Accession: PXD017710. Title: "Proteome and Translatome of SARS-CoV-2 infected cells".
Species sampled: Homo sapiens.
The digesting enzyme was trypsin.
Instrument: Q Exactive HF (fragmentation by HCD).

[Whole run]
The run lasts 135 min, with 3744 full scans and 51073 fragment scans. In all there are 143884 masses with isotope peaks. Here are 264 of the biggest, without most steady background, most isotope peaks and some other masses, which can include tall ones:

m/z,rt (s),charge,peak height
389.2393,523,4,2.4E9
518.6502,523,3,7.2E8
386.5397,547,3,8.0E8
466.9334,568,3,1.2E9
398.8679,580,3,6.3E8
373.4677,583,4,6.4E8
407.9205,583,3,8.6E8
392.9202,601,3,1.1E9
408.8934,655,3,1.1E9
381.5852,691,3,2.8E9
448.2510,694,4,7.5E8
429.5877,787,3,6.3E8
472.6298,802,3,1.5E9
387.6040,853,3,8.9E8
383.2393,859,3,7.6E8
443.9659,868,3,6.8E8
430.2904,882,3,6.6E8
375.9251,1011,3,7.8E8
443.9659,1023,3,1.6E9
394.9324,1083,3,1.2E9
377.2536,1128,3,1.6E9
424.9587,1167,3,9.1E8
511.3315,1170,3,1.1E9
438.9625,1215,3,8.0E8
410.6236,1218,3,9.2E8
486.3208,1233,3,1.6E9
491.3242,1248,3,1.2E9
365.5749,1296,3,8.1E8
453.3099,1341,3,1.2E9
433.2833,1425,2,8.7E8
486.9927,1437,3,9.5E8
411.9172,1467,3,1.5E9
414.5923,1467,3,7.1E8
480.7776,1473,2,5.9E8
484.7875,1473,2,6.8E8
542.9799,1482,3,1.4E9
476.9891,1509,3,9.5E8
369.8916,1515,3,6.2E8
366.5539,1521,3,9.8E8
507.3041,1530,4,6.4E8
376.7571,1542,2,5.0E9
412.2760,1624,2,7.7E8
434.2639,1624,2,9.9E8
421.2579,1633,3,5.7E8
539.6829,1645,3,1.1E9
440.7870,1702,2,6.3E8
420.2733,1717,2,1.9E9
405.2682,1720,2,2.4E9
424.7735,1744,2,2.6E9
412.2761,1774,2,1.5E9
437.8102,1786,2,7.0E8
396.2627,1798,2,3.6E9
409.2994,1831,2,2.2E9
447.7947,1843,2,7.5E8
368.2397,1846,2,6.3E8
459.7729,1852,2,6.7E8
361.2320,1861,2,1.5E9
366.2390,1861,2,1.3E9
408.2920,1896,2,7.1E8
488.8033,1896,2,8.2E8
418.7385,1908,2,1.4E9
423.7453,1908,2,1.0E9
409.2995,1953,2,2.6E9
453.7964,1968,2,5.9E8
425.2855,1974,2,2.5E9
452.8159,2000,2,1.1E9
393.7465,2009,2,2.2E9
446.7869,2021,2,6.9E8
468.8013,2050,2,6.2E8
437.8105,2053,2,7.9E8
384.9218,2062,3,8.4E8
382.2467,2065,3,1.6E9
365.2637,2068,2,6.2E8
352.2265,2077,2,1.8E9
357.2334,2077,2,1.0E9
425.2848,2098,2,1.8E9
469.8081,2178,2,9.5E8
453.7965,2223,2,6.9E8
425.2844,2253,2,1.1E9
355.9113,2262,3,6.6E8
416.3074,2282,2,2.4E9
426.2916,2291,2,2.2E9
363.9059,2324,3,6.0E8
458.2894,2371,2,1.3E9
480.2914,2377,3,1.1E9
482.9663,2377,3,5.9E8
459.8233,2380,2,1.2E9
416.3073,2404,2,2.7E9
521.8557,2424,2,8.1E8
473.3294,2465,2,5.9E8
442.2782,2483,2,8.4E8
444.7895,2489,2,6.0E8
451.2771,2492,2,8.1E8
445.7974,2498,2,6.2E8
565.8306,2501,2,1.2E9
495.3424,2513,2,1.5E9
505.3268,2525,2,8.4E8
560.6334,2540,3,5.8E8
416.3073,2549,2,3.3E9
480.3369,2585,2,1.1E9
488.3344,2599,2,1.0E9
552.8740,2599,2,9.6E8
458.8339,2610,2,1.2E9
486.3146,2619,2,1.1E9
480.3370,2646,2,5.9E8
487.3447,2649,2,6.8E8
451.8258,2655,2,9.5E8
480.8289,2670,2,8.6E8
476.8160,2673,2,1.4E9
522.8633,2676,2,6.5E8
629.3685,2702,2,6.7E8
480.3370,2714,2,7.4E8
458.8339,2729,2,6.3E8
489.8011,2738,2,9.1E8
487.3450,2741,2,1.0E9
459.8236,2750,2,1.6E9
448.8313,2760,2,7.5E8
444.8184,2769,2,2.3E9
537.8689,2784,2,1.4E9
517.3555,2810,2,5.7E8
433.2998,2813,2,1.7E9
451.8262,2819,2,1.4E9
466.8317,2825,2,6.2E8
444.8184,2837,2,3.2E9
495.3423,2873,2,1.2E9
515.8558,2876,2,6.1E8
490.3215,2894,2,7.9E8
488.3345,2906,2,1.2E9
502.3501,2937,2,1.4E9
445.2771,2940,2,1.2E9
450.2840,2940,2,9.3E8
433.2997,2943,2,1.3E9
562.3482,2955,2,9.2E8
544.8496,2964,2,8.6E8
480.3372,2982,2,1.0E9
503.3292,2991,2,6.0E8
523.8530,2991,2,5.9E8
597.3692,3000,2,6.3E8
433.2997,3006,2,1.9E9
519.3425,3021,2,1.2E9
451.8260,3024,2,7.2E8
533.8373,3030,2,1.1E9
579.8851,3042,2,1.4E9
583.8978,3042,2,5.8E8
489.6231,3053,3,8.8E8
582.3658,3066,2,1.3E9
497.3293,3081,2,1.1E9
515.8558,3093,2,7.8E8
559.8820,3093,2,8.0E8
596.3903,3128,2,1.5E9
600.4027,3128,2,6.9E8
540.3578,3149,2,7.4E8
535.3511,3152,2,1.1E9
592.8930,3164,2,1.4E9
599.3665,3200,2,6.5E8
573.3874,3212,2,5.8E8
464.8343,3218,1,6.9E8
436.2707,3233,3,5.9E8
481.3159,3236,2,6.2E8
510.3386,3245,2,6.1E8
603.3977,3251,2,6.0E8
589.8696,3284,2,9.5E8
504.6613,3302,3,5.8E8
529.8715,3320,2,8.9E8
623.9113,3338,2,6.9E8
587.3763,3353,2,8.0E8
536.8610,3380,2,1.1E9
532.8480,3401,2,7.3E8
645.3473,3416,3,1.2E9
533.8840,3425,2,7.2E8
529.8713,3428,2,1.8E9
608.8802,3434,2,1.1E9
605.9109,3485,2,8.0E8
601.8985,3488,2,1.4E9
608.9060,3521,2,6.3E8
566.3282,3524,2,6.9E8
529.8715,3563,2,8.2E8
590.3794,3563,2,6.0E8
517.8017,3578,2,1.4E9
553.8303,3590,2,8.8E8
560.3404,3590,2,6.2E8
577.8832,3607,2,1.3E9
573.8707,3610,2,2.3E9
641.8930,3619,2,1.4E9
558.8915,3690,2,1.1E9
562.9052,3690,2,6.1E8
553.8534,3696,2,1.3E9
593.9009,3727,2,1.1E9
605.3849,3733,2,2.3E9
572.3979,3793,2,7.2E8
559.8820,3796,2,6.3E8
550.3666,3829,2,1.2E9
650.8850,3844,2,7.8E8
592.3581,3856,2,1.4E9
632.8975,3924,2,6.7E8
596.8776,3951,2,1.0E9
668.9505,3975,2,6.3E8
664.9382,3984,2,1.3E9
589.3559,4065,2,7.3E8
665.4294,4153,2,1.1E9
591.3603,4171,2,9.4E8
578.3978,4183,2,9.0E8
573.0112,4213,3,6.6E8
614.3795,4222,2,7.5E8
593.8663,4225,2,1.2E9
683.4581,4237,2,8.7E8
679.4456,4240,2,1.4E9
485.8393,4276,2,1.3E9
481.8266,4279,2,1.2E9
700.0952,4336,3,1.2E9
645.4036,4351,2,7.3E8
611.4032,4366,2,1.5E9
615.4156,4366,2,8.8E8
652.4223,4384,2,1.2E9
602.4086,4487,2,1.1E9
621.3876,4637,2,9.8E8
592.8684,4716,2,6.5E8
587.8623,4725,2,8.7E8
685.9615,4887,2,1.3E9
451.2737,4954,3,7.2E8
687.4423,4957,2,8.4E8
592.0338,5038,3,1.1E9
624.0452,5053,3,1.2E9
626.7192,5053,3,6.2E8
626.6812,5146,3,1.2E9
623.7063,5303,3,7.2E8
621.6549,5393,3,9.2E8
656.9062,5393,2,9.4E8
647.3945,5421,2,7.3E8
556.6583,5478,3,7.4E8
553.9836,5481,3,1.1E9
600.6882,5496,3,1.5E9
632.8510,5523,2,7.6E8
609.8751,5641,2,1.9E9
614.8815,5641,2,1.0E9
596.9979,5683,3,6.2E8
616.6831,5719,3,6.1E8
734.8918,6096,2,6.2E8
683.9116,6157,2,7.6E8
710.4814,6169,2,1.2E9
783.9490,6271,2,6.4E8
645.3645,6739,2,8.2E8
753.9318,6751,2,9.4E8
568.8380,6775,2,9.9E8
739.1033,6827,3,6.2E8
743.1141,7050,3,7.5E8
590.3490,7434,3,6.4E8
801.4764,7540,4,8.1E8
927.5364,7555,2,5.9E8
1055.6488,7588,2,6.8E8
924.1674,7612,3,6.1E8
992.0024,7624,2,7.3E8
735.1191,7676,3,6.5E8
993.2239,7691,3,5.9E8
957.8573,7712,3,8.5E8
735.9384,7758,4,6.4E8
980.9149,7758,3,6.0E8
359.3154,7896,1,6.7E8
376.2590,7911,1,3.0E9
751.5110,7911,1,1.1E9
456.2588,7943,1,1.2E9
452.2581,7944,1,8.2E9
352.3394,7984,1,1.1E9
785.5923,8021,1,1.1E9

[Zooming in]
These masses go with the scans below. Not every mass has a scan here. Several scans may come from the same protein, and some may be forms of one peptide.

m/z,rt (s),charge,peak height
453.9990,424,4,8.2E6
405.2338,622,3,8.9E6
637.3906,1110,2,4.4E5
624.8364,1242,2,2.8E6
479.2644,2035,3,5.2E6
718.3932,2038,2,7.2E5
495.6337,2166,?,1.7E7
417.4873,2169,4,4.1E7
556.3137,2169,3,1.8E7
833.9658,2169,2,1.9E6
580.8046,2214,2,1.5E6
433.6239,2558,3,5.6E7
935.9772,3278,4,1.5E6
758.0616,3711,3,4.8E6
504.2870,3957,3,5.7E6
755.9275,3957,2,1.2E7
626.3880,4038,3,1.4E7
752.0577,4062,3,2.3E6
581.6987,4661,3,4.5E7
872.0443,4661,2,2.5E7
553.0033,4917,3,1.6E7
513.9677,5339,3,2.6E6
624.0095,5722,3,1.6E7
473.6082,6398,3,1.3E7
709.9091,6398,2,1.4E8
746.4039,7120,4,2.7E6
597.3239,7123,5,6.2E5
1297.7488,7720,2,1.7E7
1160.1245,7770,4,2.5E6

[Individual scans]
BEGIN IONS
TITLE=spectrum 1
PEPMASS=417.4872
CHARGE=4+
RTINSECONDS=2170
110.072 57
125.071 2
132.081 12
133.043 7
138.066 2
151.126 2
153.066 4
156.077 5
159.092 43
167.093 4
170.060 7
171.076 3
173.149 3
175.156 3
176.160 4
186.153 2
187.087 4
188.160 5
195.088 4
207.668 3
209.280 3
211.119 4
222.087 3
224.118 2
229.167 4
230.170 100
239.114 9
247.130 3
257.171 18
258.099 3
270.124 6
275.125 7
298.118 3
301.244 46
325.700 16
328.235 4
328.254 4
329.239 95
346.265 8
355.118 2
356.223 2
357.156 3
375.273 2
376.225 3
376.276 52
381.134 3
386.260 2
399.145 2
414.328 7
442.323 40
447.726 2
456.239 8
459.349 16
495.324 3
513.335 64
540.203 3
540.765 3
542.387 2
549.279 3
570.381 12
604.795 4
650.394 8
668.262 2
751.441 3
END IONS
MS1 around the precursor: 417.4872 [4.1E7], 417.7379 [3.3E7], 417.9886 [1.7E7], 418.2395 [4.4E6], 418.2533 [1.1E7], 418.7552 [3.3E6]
Call: [+229.1629]-VIQWC[+57.0215]THHK[+229.1629]
Match confidence: confident, 99%
From: S-phase kinase-associated protein 1 (SKP1, P63208)
Fragment matches: whole tag = 230.170, b1 = 329.239, y2 = 513.335, Imm-H = 110.072, y1 = 376.276, a1 = 301.244, Imm-W = 159.092, b2 = 442.323, y2(2+) = 257.171, y3(2+) = 325.700, b3 = 570.381, int. TH = 239.114, y3 = 650.394, y5(2+) = 456.239, a2 = 414.328, int. HH = 275.125, Imm-C(cam) = 133.043, y7-NH3(2+) = 604.795, int. TH-CO = 211.119, y6(2+) = 549.279, y4 = 751.441, int. C[+57.0215]TH-H2O = 381.134, int. HH-CO = 247.130, y6-NH3(2+) = 540.765, y4(2+) = 376.225, y2-H2O = 495.324, a3 = 542.387, int. C[+57.0215]TH = 399.145, y5-NH3(2+) = 447.726

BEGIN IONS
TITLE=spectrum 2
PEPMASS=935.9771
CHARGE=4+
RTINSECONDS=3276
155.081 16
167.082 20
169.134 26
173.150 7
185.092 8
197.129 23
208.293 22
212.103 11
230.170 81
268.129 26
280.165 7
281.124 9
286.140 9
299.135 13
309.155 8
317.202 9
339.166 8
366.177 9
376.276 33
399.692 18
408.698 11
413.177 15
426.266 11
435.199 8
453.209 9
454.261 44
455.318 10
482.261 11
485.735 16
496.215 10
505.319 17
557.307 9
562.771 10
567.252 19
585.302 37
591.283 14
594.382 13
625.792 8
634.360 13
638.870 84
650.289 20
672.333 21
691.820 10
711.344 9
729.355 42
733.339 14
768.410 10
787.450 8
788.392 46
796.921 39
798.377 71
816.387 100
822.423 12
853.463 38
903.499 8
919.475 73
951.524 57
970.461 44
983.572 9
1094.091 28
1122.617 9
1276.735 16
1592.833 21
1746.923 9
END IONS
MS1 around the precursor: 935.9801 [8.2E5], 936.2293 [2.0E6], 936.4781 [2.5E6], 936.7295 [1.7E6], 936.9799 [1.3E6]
Call: [+229.1629]-SHMSGSPGPGGSNTAPSTPVIGGSDK[+229.1629]PGMEEK[+229.1629]
Match confidence: confident, 99%
From: Extended synaptotagmin-2 (ESYT2, A0FGR8)
Fragment matches: b6 = 816.387, y7(2+) = 638.870, whole tag = 230.170, y6 = 919.475, b6-H2O = 798.377, y14(2+) = 951.524, a6 = 788.392, b8 = 970.461, b2 = 454.261, b5 = 729.355, y11(2+) = 796.921, y12(2+) = 853.463, b3 = 585.302, y1 = 376.276, y17(2+) = 1094.091, int. PST-H2O = 268.129, int. PV-CO = 169.134, int. PV = 197.129, y11 = 1592.833, b4 = 672.333, int. SP-H2O = 167.082, b6-H2O(2+) = 399.692, y2 = 505.319, b8(2+) = 485.735, y7 = 1276.735, int. PG = 155.081, int. PGGSN = 413.177, b14-H2O(2+) = 733.339, b11(2+) = 591.283, int. GSPG = 299.135, y3 = 634.360, y5 = 822.423, int. PSTPV = 482.261, b6(2+) = 408.698, int. GPG = 212.103, a2 = 426.266, y10(2+) = 768.410, int. K[+229.1629]P = 455.318, b10(2+) = 562.771, b13(2+) = 691.820, int. PGPGG = 366.177, int. PGPGGS = 453.209, b1 = 317.202, b5-H2O = 711.344, int. PST = 286.140, a3 = 557.307, int. SPGP = 339.166, int. SP = 185.092, b12-H2O(2+) = 625.792, int. PGPG = 309.155

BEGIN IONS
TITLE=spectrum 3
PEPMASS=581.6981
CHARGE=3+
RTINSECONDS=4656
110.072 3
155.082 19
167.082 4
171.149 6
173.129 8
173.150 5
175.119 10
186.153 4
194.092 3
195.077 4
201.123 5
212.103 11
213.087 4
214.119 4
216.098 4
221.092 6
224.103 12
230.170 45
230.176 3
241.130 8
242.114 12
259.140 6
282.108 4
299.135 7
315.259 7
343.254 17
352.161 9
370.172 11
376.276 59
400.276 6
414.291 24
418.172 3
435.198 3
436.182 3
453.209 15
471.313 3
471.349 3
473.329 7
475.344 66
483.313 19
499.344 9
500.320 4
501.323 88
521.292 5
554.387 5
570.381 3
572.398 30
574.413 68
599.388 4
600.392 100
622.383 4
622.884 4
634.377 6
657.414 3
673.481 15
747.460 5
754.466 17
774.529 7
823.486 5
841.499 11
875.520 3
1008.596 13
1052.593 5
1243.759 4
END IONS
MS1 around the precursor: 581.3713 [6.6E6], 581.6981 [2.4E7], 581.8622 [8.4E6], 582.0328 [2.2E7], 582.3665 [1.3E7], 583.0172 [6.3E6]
Call: [+229.1629]-LASVPGSQTVVVK[+229.1629]
Match confidence: confident, 99%
From: Podocalyxin (PODXL, O00592)
Fragment matches: b4 = 600.392, b3 = 501.323, y3 = 574.413, y2 = 475.344, y1 = 376.276, whole tag = 230.170, a4 = 572.398, b2 = 414.291, b3-H2O = 483.313, int. PG = 155.082, b1 = 343.254, b6 = 754.466, y4 = 673.481, int. PGS-H2O = 224.103, int. PGS = 242.114, b7 = 841.499, int. PGSQ = 370.172, int. TV-CO = 173.129, y5 = 774.529, a3 = 473.329, a1 = 315.259, int. TV = 201.123, b9-H2O = 1052.593, b7-H2O = 823.486, int. SQ = 216.098

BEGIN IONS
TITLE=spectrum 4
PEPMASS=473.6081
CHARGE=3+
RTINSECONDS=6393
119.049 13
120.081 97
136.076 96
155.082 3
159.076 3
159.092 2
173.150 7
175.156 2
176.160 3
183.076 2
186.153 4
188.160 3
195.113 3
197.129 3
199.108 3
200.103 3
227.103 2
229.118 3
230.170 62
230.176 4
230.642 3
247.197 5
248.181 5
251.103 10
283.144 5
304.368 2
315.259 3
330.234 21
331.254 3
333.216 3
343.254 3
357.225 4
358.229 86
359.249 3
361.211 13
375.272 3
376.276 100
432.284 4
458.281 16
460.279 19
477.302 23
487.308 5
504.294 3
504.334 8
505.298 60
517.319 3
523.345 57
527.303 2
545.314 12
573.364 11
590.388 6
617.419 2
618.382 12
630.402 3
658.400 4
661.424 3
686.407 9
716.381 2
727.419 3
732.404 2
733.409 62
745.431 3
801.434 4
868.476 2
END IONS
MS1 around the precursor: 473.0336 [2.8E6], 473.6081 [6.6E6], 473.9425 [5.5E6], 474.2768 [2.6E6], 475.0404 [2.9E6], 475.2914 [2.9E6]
Call: [+229.1629]-QFLDYFK[+229.1629]
Match confidence: confident, 99%
From: Ubiquitin-like modifier-activating enzyme 1 (UBA1, P22314)
Fragment matches: y1 = 376.276, Imm-F = 120.081, Imm-Y = 136.076, b1 = 358.229, b4 = 733.409, whole tag = 230.170, b2 = 505.298, y2 = 523.345, a2 = 477.302, a1 = 330.234, b3 = 618.382, y3 = 686.407, a3 = 590.388, y4 = 801.434, y1-NH3 = 359.249, int. LD = 229.118, b4-NH3 = 716.381

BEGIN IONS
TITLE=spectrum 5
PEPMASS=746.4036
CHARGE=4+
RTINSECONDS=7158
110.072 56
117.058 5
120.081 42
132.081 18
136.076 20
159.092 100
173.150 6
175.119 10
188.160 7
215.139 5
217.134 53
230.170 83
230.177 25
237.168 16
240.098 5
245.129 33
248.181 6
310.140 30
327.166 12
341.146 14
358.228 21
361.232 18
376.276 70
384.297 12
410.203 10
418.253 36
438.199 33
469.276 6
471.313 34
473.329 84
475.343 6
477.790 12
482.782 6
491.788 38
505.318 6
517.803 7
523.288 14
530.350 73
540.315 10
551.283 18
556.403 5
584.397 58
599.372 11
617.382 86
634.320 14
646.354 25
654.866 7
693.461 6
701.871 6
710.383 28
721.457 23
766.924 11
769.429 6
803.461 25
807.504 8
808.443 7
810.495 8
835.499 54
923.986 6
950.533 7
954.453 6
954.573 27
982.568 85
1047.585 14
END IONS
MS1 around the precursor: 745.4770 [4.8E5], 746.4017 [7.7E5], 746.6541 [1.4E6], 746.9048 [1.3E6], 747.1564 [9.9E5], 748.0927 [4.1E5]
Call: [+229.1629]-QLLHNFPPDQLTSSGAPFWSGPK[+229.1629]
Match confidence: confident, 99%
From: Ubiquitin-like modifier-activating enzyme 1 (UBA1, P22314)
Fragment matches: Imm-W = 159.092, y4 = 617.382, b6 = 982.568, y2 = 473.329, whole tag = 230.170, y3 = 530.350, y1 = 376.276, b3 = 584.397, Imm-H = 110.072, b5 = 835.499, int. FP-CO = 217.134, Imm-F = 120.081, b6(2+) = 491.788, b5(2+) = 418.253, b2 = 471.313, int. FP = 245.129, int. PPDQ = 438.199, int. PPD = 310.140, b10(2+) = 710.383, a6 = 954.573, b9(2+) = 646.354, y5 = 803.461, b4 = 721.457, b1 = 358.228, b4(2+) = 361.232, int. PPDQL = 551.283, y2(2+) = 237.168, y7 = 1047.585, int. PDQ = 341.146, y4-H2O = 599.372, b11(2+) = 766.924, b7(2+) = 540.315, a5 = 807.504, y6 = 950.533, b12-H2O(2+) = 808.443, a4 = 693.461, b6-H2O(2+) = 482.782, b15-H2O(2+) = 923.986, b10-NH3(2+) = 701.871, int. LT = 215.139, a3 = 556.403

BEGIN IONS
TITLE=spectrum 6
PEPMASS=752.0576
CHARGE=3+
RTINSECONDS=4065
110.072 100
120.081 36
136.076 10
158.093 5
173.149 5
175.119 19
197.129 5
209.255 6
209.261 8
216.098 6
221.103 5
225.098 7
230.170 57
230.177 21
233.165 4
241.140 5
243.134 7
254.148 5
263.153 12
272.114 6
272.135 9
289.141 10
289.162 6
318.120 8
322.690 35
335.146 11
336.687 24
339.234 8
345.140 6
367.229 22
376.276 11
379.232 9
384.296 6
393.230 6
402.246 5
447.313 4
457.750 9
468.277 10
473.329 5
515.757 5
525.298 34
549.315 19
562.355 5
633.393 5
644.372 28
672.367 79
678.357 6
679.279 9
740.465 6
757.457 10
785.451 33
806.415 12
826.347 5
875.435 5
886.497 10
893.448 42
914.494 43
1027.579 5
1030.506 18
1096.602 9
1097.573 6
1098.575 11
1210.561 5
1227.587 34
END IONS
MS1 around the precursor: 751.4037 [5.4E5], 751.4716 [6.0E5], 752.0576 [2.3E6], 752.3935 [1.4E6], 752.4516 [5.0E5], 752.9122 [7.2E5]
Call: [+229.1629]-HTGFLEIS[-18.0106]QHSQEFINR
Match confidence: fairly confident, 90%
From: tRNA methyltransferase 10 homolog C (TRMT10C, Q7L0Y3)
Fragment matches: Imm-H = 110.072, b4 = 672.367, whole tag = 230.170, b6 = 914.494, y7 = 893.448, Imm-F = 120.081, b3 = 525.298, y10 = 1227.587, b5 = 785.451, a4 = 644.372, b4(2+) = 336.687, b1 = 367.229, y4 = 549.315, y1 = 175.119, y8 = 1030.506, b3(2+) = 263.153, y6 = 806.415, int. S[-18.0106]QH = 335.146, b2 = 468.277, a5 = 757.457, a6 = 886.497, y2-NH3 = 272.135, b6(2+) = 457.750, b8 = 1096.602, a1 = 339.234, int. LE = 243.134, int. HS = 225.098, int. SQ = 216.098, int. SQE = 345.140, b5(2+) = 393.230, y2 = 289.162, y5 = 678.357, b3-H2O(2+) = 254.148, y10-NH3 = 1210.561, b7 = 1027.579, y7-H2O = 875.435, y1-NH3 = 158.093, y3 = 402.246, y8(2+) = 515.757

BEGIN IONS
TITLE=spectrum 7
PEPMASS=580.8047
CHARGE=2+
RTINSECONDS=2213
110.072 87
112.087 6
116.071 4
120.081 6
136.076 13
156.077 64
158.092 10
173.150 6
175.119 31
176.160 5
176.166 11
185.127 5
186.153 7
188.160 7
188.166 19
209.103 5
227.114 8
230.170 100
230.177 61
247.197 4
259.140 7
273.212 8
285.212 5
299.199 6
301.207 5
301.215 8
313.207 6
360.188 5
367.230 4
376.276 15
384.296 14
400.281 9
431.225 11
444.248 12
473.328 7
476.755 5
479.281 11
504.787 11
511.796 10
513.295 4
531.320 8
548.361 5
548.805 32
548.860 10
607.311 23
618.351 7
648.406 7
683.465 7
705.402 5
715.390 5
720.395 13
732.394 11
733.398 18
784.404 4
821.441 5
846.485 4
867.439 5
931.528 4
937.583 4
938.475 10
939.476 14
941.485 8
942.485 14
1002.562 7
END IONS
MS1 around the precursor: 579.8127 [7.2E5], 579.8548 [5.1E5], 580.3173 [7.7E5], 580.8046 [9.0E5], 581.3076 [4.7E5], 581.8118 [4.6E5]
Call: [+229.1629]-M[+15.9949]MYLTTR
Match confidence: leaning, 70%
Also possible: [+229.1629]-MM[+15.9949]YLTTR - doubtful, 20%
Positional isomers that this scan does not fully resolve.
From: Protein PALS2 (PALS2, Q9NZW5)
Fragment matches, assuming the first: whole tag = 230.170, precursor-CH4SO(2+) = 548.805, y1 = 175.119, b3-CH4SO = 607.311, Imm-Y = 136.076, b4-CH4SO = 720.395, b2-CH4SO = 444.248, y1-NH3 = 158.092, y2-NH3 = 259.140, Imm-R-NH3 = 112.087, b5-H2O = 867.439, b5-CH4SO = 821.441, y3-NH3 = 360.188, b4 = 784.404

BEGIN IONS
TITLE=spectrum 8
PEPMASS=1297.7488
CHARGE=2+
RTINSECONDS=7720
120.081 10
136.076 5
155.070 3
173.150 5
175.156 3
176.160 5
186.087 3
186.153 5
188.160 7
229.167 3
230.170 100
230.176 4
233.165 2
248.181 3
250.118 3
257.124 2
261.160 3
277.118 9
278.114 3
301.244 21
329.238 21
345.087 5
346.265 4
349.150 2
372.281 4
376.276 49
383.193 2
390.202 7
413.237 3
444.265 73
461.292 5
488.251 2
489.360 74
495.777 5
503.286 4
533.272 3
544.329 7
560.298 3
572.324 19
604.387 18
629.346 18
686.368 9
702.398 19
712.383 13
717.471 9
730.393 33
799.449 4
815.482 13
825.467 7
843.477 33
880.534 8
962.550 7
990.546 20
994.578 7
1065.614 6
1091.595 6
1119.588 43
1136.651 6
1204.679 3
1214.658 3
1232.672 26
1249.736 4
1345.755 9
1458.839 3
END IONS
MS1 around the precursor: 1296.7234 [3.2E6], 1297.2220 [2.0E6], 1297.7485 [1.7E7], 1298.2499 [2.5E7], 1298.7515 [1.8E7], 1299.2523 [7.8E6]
Call: [+229.1629]-VDQGTLFELILAANYLDIK[+229.1629]
Match confidence: confident, 99%
From: S-phase kinase-associated protein 1 (SKP1, P63208)
Fragment matches: whole tag = 230.170, y2 = 489.360, b2 = 444.265, y1 = 376.276, b8 = 1119.588, b5 = 730.393, b6 = 843.477, b9 = 1232.672, b1 = 329.238, a1 = 301.244, b7 = 990.546, a5 = 702.398, b3 = 572.324, b4 = 629.346, y3 = 604.387, b5-H2O = 712.383, a6 = 815.482, Imm-F = 120.081, int. FE = 277.118, b10 = 1345.755, y4 = 717.471, y5 = 880.534, a3 = 544.329, b6-H2O = 825.467, a7 = 962.550, int. LFE = 390.202, y6 = 994.578, y7 = 1065.614, y8 = 1136.651, a8 = 1091.595, Imm-Y = 136.076, y9 = 1249.736, int. LFEL = 503.286, int. NY = 278.114, int. NY-CO = 250.118, int. QG = 186.087, int. LF = 261.160, b11 = 1458.839, b9-H2O = 1214.658, a9 = 1204.679, int. LF-CO = 233.165, int. ANY = 349.150, int. AAN = 257.124

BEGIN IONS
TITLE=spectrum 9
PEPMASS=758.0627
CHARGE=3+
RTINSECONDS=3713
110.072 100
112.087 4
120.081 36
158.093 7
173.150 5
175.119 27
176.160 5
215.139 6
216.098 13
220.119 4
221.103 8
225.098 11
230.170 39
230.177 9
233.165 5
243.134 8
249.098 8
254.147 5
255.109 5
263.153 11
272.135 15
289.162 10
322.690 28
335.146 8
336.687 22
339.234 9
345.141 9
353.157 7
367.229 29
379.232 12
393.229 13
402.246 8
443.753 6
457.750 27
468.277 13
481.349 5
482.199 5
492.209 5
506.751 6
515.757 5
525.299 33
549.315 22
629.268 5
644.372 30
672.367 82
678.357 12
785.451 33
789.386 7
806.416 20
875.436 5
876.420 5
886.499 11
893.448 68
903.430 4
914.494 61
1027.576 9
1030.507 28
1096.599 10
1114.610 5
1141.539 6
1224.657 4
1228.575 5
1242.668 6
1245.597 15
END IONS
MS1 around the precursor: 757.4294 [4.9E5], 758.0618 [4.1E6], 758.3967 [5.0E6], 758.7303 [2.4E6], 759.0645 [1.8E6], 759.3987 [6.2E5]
Compared with scan 6, the neutral mass is about 18.02 Da heavier. The peaks in common include that scan's y2, y3, y4, y5, y6, y7, y8 and y8(2+). Shifted by that mass: that scan's b8 to 1114.610, y10 to 1245.597.
Call: [+229.1629]-HTGFLEISQHSQEFINR
Match confidence: confident, 99%
From: tRNA methyltransferase 10 homolog C (TRMT10C, Q7L0Y3)
Fragment matches: Imm-H = 110.072, b4 = 672.367, y7 = 893.448, b6 = 914.494, whole tag = 230.170, Imm-F = 120.081, b5 = 785.451, b3 = 525.299, a4 = 644.372, b1 = 367.229, y8 = 1030.507, y1 = 175.119, b6(2+) = 457.750, y4 = 549.315, b4(2+) = 336.687, y6 = 806.416, y10 = 1245.597, y2-NH3 = 272.135, b5(2+) = 393.229, b2 = 468.277, int. SQ = 216.098, y5 = 678.357, a6 = 886.499, int. HS = 225.098, b3(2+) = 263.153, b8-H2O = 1096.599, y2 = 289.162, b7 = 1027.576, int. SQE = 345.141, a1 = 339.234, int. LE = 243.134, y3 = 402.246, int. SQH-H2O = 335.146, y6-NH3 = 789.386, int. SQH = 353.157, y1-NH3 = 158.093, b9 = 1242.668, y9-NH3 = 1141.539, y8-H2O(2+) = 506.751, int. LE-CO = 215.139, int. SQEF = 492.209, y7-H2O = 875.436, int. HSQE = 482.199, b8 = 1114.610, b3-H2O(2+) = 254.147, y7-NH3 = 876.420, y8(2+) = 515.757, y10-NH3 = 1228.575, b9-H2O = 1224.657, Imm-R-NH3 = 112.087

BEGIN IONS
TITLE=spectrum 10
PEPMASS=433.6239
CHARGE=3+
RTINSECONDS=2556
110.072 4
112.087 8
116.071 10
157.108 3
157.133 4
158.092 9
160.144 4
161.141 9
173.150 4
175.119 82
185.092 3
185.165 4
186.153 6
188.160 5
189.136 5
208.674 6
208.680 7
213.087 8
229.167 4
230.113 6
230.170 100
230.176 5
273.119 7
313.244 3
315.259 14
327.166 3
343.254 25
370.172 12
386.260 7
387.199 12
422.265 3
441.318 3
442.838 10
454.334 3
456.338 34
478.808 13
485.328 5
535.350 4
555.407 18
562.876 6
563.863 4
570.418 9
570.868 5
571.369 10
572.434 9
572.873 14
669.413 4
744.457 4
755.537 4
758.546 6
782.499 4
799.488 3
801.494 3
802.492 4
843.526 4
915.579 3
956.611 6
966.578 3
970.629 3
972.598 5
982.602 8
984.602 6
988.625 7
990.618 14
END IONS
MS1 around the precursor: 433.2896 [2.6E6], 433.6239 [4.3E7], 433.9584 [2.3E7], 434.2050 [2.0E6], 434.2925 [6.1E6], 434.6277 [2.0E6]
Call: [+229.1629]-ILVK[+229.1629]PDR
Match confidence: confident, 98%
From: Large ribosomal subunit protein uL11m (MRPL11, Q9Y3B7)
Fragment matches: whole tag = 230.170, y1 = 175.119, b2 = 456.338, b1 = 343.254, b3 = 555.407, a1 = 315.259, y6(2+) = 478.808, y3-NH3 = 370.172, y3 = 387.199, y1-NH3 = 158.092, int. LVK[+229.1629] = 570.418, Imm-R-NH3 = 112.087, int. PD = 213.087, y2-NH3 = 273.119, y6 = 956.611, b6(2+) = 562.876, int. VK[+229.1629]PD = 669.413, y5 = 843.526, y4 = 744.457, y1-H2O = 157.108, y5(2+) = 422.265, int. PD-CO = 185.092

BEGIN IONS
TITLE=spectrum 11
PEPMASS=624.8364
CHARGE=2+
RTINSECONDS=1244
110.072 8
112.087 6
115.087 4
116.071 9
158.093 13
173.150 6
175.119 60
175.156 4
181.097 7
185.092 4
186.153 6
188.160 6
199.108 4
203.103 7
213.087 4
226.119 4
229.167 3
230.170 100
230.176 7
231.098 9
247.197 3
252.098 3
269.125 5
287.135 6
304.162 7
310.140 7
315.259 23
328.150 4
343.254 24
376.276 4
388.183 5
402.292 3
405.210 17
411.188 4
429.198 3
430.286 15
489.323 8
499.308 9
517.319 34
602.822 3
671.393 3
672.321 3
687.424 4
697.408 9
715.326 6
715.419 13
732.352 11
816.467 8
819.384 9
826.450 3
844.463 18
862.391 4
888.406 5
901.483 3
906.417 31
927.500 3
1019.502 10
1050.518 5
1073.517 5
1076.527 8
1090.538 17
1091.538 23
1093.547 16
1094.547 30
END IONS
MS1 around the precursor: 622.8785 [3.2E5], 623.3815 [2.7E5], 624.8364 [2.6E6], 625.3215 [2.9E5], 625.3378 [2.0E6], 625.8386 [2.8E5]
Call: [+229.1629]-ISSPTETER
Match confidence: confident, 99%
From: Protein S100-A11 (S100A11, P31949)
Fragment matches: whole tag = 230.170, y1 = 175.119, b3 = 517.319, y8 = 906.417, b1 = 343.254, a1 = 315.259, b6 = 844.463, y3 = 405.210, b2 = 430.286, y1-NH3 = 158.093, b5 = 715.419, y6 = 732.352, int. TE = 231.098, b5-H2O = 697.408, b3-H2O = 499.308, y7 = 819.384, a6 = 816.467, a3 = 489.323, y2 = 304.162, int. TE-CO = 203.103, int. PTE-H2O = 310.140, int. PT-H2O = 181.097, y6-NH3 = 715.326, y2-NH3 = 287.135, Imm-R-NH3 = 112.087, y3-NH3 = 388.183, y8-H2O = 888.406, int. PT = 199.108, int. SP = 185.092, int. TE-H2O = 213.087, int. PTE = 328.150, a5 = 687.424, int. PTET = 429.198, b6-H2O = 826.450, b7-H2O = 927.500, a2 = 402.292

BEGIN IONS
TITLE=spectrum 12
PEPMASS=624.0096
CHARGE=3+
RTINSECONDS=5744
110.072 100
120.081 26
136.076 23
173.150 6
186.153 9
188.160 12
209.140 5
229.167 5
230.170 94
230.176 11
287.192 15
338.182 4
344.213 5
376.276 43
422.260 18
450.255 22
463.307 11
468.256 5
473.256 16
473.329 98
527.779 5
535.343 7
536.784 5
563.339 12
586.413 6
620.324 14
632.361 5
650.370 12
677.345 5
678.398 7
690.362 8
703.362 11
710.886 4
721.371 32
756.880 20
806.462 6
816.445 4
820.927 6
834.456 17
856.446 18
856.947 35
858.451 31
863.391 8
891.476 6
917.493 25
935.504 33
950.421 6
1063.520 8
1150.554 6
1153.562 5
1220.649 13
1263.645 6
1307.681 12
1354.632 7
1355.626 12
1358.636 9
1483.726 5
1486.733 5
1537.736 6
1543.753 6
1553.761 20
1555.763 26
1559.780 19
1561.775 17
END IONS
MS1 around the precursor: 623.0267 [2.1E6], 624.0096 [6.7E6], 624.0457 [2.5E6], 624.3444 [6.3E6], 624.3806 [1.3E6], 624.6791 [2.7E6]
Call: [+229.1629]-FVSRSEMEADIK[+229.1629]
Match confidence: leaning, 80%
From: Protein PALS2 (PALS2, Q9NZW5), if the peptide is right
Fragment matches: whole tag = 230.170, y1 = 376.276, b6 = 935.504, Imm-F = 120.081, b6-H2O = 917.493, y9 = 1307.681, b3 = 563.339, a3 = 535.343, b5 = 806.462, b6(2+) = 468.256

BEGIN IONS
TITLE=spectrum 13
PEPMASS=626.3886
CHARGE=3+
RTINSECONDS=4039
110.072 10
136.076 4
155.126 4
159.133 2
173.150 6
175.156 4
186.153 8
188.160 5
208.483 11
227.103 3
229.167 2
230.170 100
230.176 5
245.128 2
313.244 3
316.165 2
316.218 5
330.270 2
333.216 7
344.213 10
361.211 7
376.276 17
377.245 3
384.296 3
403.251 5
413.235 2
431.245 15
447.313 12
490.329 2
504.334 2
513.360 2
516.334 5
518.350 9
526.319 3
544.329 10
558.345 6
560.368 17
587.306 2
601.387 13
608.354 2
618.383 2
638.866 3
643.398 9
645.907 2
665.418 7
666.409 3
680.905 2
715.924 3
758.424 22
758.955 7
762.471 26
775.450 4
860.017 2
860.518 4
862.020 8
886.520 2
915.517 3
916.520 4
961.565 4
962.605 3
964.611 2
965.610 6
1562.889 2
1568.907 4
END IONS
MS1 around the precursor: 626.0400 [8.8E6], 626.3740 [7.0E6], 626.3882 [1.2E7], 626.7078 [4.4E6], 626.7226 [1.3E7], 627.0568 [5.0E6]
Call: [+229.1629]-NSLVDK[+229.1629]PFAAK[+229.1629]
Match confidence: confident, 99%
From: Four and a half LIM domains protein 2 (FHL2, Q14192)
Fragment matches: whole tag = 230.170, y5 = 762.471, b5 = 758.424, y1 = 376.276, y6(2+) = 560.368, b2 = 431.245, y2 = 447.313, b3 = 544.329, b1 = 344.213, y3 = 518.350, b4 = 643.398, y4(2+) = 333.216, y4 = 665.418, y10-NH3(2+) = 758.955, b6(2+) = 558.345, a2 = 403.251, a1 = 316.218, a3 = 516.334, b9(2+) = 715.924, b3-H2O = 526.319, int. PF = 245.128, b2-H2O = 413.235, int. PFA = 316.165

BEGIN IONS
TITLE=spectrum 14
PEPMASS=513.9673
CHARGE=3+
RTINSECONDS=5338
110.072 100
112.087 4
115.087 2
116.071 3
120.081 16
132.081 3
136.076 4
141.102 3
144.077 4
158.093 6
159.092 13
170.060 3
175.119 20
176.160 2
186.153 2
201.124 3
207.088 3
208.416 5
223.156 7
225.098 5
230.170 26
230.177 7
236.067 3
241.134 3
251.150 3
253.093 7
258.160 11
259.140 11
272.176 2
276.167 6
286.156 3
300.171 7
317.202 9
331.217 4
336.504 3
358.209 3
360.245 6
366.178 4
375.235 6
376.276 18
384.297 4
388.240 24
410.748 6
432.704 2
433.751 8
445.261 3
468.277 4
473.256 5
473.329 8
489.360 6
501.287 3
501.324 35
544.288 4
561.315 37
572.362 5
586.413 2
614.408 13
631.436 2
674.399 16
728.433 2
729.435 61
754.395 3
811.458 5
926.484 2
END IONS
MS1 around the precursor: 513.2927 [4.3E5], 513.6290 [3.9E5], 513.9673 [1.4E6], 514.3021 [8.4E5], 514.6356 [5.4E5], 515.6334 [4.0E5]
Call: [+229.1629]-SALLDHIWVTR
Match confidence: confident, 99%
From: Liprin-beta-2 (PPFIBP2, Q8ND30)
Fragment matches: Imm-H = 110.072, b5 = 729.435, y4 = 561.315, b3 = 501.324, whole tag = 230.170, b2 = 388.240, y1 = 175.119, y5 = 674.399, Imm-W = 159.092, b4 = 614.408, y2-NH3 = 259.140, int. WV-CO = 258.160, b1 = 317.202, b6(2+) = 433.751, a3 = 473.329, int. DH = 253.093, int. IW = 300.171, int. HI-CO = 223.156, y3 = 375.235, y2 = 276.167, y1-NH3 = 158.093, a2 = 360.245, y6 = 811.458, int. DH-CO = 225.098, int. LDH = 366.178, y4-NH3 = 544.288, Imm-R-NH3 = 112.087, y3-NH3 = 358.209, int. HI = 251.150, int. WV = 286.156, int. VT = 201.124, y7 = 926.484, a4 = 586.413, int. IW-CO = 272.176

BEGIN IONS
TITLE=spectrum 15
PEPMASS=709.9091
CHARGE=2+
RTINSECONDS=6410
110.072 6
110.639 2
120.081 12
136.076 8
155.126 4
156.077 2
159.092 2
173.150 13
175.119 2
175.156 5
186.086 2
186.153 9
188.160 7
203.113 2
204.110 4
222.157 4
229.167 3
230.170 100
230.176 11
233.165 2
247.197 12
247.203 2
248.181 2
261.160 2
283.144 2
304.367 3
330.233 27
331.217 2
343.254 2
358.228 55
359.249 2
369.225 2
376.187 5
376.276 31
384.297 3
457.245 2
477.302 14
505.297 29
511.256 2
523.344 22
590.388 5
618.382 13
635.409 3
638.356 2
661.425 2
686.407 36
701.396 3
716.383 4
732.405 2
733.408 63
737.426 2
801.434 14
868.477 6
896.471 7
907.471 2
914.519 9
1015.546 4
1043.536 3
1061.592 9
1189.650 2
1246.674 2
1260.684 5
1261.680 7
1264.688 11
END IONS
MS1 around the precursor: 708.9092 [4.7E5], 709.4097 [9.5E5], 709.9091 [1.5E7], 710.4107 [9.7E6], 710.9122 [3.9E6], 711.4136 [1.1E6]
The same neutral mass as scan 4, in a different charge state and at about the same time. Shared peaks include scan 4's b1, b2, b3, b4, y1, y2, y3 and y4.
Call: [+229.1629]-QFLDYFK[+229.1629]
Match confidence: confident, 99%
From: Ubiquitin-like modifier-activating enzyme 1 (UBA1, P22314)
Fragment matches: whole tag = 230.170, b4 = 733.408, b1 = 358.228, y3 = 686.407, y1 = 376.276, b2 = 505.297, a1 = 330.233, y2 = 523.344, y4 = 801.434, a2 = 477.302, b3 = 618.382, Imm-F = 120.081, y5 = 914.519, y6 = 1061.592, Imm-Y = 136.076, b5 = 896.471, a5 = 868.477, a3 = 590.388, int. FLD = 376.187, b4-NH3 = 716.383, a6 = 1015.546, precursor-NH3(2+) = 701.396, b6 = 1043.536, int. FL-CO = 233.165, int. FL = 261.160, y1-NH3 = 359.249

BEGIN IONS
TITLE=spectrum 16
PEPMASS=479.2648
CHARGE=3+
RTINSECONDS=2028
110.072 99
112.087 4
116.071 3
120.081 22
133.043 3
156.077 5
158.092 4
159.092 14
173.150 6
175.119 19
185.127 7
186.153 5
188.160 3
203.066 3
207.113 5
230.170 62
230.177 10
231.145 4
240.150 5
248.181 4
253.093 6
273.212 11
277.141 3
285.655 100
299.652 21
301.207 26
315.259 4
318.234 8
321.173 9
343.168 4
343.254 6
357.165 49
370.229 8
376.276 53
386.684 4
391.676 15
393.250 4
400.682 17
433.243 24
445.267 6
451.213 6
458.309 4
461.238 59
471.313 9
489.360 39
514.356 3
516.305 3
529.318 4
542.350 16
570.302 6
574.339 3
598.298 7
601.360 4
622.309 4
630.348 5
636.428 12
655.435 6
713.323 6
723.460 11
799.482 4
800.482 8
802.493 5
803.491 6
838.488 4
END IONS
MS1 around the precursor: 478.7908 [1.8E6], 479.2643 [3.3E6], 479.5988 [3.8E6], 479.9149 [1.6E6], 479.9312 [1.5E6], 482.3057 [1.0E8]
Call: [+229.1629]-AC[+57.0215]HDSFLK[+229.1629]
Match confidence: confident, 99%
From: Protein S100-A11 (S100A11, P31949)
Fragment matches: Imm-H = 110.072, whole tag = 230.170, b2 = 461.238, y1 = 376.276, b4(2+) = 357.165, y2 = 489.360, b1 = 301.207, a2 = 433.243, Imm-F = 120.081, b3(2+) = 299.652, b5(2+) = 400.682, b5-H2O(2+) = 391.676, y3 = 636.428, a1 = 273.212, y4 = 723.460, b3 = 598.298, int. HD = 253.093, a3 = 570.302, b4 = 713.323, y5 = 838.488, Imm-C(cam) = 133.043, int. DS = 203.066

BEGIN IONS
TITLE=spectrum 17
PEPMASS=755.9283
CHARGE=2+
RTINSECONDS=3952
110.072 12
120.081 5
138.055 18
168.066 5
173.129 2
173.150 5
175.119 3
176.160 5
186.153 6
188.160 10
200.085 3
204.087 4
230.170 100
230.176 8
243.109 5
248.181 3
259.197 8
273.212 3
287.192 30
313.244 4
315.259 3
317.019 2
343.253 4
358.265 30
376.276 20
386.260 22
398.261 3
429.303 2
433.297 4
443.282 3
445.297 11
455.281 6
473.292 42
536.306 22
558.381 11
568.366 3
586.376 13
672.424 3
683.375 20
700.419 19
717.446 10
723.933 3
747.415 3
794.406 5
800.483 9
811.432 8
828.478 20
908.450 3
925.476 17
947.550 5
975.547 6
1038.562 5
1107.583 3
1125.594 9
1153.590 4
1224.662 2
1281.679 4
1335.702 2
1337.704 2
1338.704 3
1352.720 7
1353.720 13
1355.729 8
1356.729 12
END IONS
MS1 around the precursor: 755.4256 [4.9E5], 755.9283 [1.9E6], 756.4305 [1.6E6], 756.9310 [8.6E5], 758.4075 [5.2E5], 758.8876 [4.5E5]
Call: [+229.1629]-GVSINQFC[+57.0215]K[+229.1629]
Match confidence: confident, 99%
From: Large ribosomal subunit protein uL11m (MRPL11, Q9Y3B7)
Fragment matches: whole tag = 230.170, b3 = 473.292, a2 = 358.265, b1 = 287.192, y2 = 536.306, b2 = 386.260, b6 = 828.478, y1 = 376.276, y3 = 683.375, b5 = 700.419, y5 = 925.476, b4 = 586.376, a4 = 558.381, a3 = 445.297, y7 = 1125.594, a6 = 800.483, a1 = 259.197, y4 = 811.432, b3-H2O = 455.281, b7 = 975.547, int. NQ = 243.109, a7 = 947.550, y6 = 1038.562, Imm-F = 120.081, y4-NH3 = 794.406, b4-H2O = 568.366, y7-H2O = 1107.583, y5-NH3 = 908.450, precursor-NH3(2+) = 747.415, a5 = 672.424, y8 = 1224.662

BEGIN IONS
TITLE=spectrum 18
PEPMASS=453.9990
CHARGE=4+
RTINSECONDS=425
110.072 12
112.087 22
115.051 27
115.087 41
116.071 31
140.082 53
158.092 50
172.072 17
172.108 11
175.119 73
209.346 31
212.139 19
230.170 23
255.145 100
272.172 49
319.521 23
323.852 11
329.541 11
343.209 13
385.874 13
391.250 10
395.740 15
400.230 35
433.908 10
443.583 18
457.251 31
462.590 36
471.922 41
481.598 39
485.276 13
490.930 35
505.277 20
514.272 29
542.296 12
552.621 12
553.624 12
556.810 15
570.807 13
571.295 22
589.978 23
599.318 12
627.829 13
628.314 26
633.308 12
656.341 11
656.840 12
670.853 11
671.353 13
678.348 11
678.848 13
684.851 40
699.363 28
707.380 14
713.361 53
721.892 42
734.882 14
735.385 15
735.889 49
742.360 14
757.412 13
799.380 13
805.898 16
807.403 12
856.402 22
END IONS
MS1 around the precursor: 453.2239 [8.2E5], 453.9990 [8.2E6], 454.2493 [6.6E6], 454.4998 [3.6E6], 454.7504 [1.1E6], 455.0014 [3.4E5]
Call: unidentified

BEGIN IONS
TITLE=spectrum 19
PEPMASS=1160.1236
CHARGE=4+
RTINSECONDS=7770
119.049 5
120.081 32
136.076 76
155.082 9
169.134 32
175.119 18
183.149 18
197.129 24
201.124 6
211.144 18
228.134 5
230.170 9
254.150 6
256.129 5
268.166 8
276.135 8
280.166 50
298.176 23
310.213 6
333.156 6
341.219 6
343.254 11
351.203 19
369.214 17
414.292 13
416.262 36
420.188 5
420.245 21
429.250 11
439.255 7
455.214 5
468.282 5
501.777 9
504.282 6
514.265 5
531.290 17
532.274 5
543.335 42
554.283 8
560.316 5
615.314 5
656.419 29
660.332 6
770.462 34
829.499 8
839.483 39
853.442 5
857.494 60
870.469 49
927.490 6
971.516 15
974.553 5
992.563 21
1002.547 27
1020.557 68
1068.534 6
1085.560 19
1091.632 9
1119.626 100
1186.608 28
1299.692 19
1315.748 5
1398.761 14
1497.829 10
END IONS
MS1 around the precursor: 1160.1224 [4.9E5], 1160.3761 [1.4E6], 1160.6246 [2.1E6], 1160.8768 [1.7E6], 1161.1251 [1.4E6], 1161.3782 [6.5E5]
Call: [+229.1629]-LAELNSYVPVTAYTGPLVEDFLSGFQVVVLTNTPLEDQLR
Match confidence: confident, 99%
From: Ubiquitin-like modifier-activating enzyme 1 (UBA1, P22314)
Fragment matches: b8 = 1119.626, Imm-Y = 136.076, b7 = 1020.557, b6 = 857.494, int. PVT-H2O = 280.166, y7 = 870.469, b3 = 543.335, b6-H2O = 839.483, y3 = 416.262, b5 = 770.462, Imm-F = 120.081, int. VP-CO = 169.134, b4 = 656.419, y10 = 1186.608, b7-H2O = 1002.547, int. VP = 197.129, int. PVT = 298.176, a7 = 992.563, y11 = 1299.692, y9 = 1085.560, int. PL-CO = 183.149, y1 = 175.119, int. PL = 211.144, int. PVTA = 369.214, y4 = 531.290, y8 = 971.516, y12 = 1398.761, b2 = 414.292, b1 = 343.254, y13 = 1497.829, whole tag = 230.170, a8 = 1091.632, int. GP = 155.082, int. GPL = 268.166, int. PLVED = 554.283, int. FQ = 276.135, a6 = 829.499, int. PLVE = 439.255, y9-NH3 = 1068.534, int. GFQ = 333.156, int. PLV = 310.213, y5 = 660.332, int. VT = 201.124, int. LN = 228.134, int. PLED = 455.214, int. TGP = 256.129, y7-NH3 = 853.442, y4-NH3 = 514.265, b10 = 1315.748, int. PVTAY = 532.274, int. SGFQ = 420.188

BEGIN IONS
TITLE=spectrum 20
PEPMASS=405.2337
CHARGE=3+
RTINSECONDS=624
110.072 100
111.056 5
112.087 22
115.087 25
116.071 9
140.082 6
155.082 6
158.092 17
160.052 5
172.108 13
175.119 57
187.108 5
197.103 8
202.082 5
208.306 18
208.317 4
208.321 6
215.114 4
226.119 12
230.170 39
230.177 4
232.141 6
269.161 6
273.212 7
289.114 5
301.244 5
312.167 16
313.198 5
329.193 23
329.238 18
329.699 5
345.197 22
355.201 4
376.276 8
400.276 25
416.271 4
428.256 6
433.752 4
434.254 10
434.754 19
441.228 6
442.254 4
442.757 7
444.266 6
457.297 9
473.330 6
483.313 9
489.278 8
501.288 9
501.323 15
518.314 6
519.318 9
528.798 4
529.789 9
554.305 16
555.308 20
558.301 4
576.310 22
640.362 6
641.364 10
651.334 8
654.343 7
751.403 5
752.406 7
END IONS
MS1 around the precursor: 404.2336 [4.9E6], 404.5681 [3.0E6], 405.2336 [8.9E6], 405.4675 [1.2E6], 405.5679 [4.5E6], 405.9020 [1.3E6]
Call: [+229.1629]-VATHSSNIR
Match confidence: fairly confident, 85%
From: MAP7 domain-containing protein 3 (MAP7D3, Q8IWC1)
Fragment matches: Imm-H = 110.072, y1 = 175.119, whole tag = 230.170, b2 = 400.276, Imm-R-NH3 = 112.087, y5 = 576.310, b1 = 329.238, y1-NH3 = 158.092, b3 = 501.323, b3-H2O = 483.313, y4 = 489.278, a3 = 473.330, a1 = 301.244, int. SSN = 289.114, y5-H2O = 558.301

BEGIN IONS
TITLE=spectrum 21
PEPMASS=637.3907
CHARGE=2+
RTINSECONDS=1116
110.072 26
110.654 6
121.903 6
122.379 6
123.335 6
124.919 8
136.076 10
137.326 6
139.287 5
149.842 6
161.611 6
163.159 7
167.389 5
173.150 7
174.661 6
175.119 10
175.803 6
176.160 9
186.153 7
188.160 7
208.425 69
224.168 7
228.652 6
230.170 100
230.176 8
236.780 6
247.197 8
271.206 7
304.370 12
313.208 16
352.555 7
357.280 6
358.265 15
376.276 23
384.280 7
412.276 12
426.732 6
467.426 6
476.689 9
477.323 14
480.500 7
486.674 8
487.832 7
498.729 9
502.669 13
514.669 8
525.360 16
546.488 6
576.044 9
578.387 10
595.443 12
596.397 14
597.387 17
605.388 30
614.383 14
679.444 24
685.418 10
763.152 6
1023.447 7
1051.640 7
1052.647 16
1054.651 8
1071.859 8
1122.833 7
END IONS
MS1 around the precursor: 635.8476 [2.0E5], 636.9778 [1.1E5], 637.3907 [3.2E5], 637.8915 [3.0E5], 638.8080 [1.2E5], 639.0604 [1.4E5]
Call: not identified

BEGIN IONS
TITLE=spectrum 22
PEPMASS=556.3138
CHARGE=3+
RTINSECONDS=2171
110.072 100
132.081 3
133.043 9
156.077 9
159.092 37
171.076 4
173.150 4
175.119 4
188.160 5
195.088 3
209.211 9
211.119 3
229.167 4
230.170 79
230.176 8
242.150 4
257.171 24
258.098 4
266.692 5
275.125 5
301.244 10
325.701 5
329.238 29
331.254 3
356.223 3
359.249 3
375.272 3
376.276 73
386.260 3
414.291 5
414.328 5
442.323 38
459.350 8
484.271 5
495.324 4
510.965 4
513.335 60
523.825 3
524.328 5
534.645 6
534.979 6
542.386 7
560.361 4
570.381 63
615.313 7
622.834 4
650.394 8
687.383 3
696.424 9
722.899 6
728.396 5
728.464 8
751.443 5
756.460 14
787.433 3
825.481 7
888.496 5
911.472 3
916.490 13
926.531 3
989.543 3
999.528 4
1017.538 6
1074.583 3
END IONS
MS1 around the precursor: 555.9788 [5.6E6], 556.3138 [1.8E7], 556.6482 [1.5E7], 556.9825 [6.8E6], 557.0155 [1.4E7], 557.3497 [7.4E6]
The same neutral mass as scan 1, in a different charge state and at about the same time. The peaks in common include that scan's b2, b3, y1, y2, y2(2+), y3, y3(2+) and y4.
Call: [+229.1629]-VIQWC[+57.0215]THHK[+229.1629]
Match confidence: confident, 99%
From: S-phase kinase-associated protein 1 (SKP1, P63208)
Fragment matches: Imm-H = 110.072, whole tag = 230.170, y1 = 376.276, b3 = 570.381, y2 = 513.335, b2 = 442.323, Imm-W = 159.092, b1 = 329.238, y2(2+) = 257.171, b4 = 756.460, b5 = 916.490, a1 = 301.244, Imm-C(cam) = 133.043, y3 = 650.394, a4 = 728.464, a3 = 542.386, b6 = 1017.538, y3(2+) = 325.701, int. HH = 275.125, y4 = 751.443, a5 = 888.496, a2 = 414.328, y2-H2O = 495.324, b6-H2O = 999.528, int. IQ = 242.150, y5 = 911.472, a6 = 989.543, y1-NH3 = 359.249

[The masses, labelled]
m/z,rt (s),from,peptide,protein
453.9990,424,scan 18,unknown,-
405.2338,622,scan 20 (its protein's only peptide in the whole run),[+229.1629]-VATHSSNIR,MAP7D3 (rests on one peptide)
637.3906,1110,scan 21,unknown,-
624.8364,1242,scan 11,[+229.1629]-ISSPTETER,S100A11
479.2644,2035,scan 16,[+229.1629]-AC[+57.0215]HDSFLK[+229.1629],S100A11
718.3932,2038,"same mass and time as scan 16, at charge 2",[+229.1629]-AC[+57.0215]HDSFLK[+229.1629],S100A11
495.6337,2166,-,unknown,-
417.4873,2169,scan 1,[+229.1629]-VIQWC[+57.0215]THHK[+229.1629],SKP1
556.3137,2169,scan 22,[+229.1629]-VIQWC[+57.0215]THHK[+229.1629],SKP1
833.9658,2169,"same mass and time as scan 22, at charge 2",[+229.1629]-VIQWC[+57.0215]THHK[+229.1629],SKP1
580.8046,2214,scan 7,[+229.1629]-M[+15.9949]MYLTTR (site uncertain),PALS2
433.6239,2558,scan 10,[+229.1629]-ILVK[+229.1629]PDR,MRPL11
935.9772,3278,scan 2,[+229.1629]-SHMSGSPGPGGSNTAPSTPVIGGSDK[+229.1629]PGMEEK[+229.1629],ESYT2
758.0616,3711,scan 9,[+229.1629]-HTGFLEISQHSQEFINR,TRMT10C
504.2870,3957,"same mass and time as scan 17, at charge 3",[+229.1629]-GVSINQFC[+57.0215]K[+229.1629],MRPL11
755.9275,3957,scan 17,[+229.1629]-GVSINQFC[+57.0215]K[+229.1629],MRPL11
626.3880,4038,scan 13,[+229.1629]-NSLVDK[+229.1629]PFAAK[+229.1629],FHL2
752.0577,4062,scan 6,[+229.1629]-HTGFLEIS[-18.0106]QHSQEFINR,TRMT10C
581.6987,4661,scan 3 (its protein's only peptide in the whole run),[+229.1629]-LASVPGSQTVVVK[+229.1629],PODXL (rests on one peptide)
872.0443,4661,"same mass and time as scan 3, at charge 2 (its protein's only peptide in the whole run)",[+229.1629]-LASVPGSQTVVVK[+229.1629],PODXL (rests on one peptide)
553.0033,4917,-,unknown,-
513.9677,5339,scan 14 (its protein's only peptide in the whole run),[+229.1629]-SALLDHIWVTR,PPFIBP2 (rests on one peptide)
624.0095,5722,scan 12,[+229.1629]-FVSRSEMEADIK[+229.1629] (uncertain),"PALS2, if the peptide is right"
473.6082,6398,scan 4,[+229.1629]-QFLDYFK[+229.1629],UBA1
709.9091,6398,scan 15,[+229.1629]-QFLDYFK[+229.1629],UBA1
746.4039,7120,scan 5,[+229.1629]-QLLHNFPPDQLTSSGAPFWSGPK[+229.1629],UBA1
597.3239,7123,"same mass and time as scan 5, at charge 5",[+229.1629]-QLLHNFPPDQLTSSGAPFWSGPK[+229.1629],UBA1
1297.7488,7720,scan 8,[+229.1629]-VDQGTLFELILAANYLDIK[+229.1629],SKP1
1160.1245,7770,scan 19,[+229.1629]-LAELNSYVPVTAYTGPLVEDFLSGFQVVVLTNTPLEDQLR,UBA1

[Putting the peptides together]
- Scans 1, 8 and 22: 2 peptides of S-phase kinase-associated protein 1 (SKP1, P63208). These scans cover residues 58-66 and 95-113 of its 163 residues.
- Scans 4, 5, 15 and 19: 3 peptides of Ubiquitin-like modifier-activating enzyme 1 (UBA1, P22314). These scans cover residues 135-174, 724-746 and 974-980 of its 1058 residues.
- Scans 10 and 17: 2 peptides of Large ribosomal subunit protein uL11m (MRPL11, Q9Y3B7). These scans cover residues 43-51 and 70-76 of its 192 residues.
- Scans 11 and 16: 2 peptides of Protein S100-A11 (S100A11, P31949). These scans cover residues 4-12 and 90-97 of its 105 residues.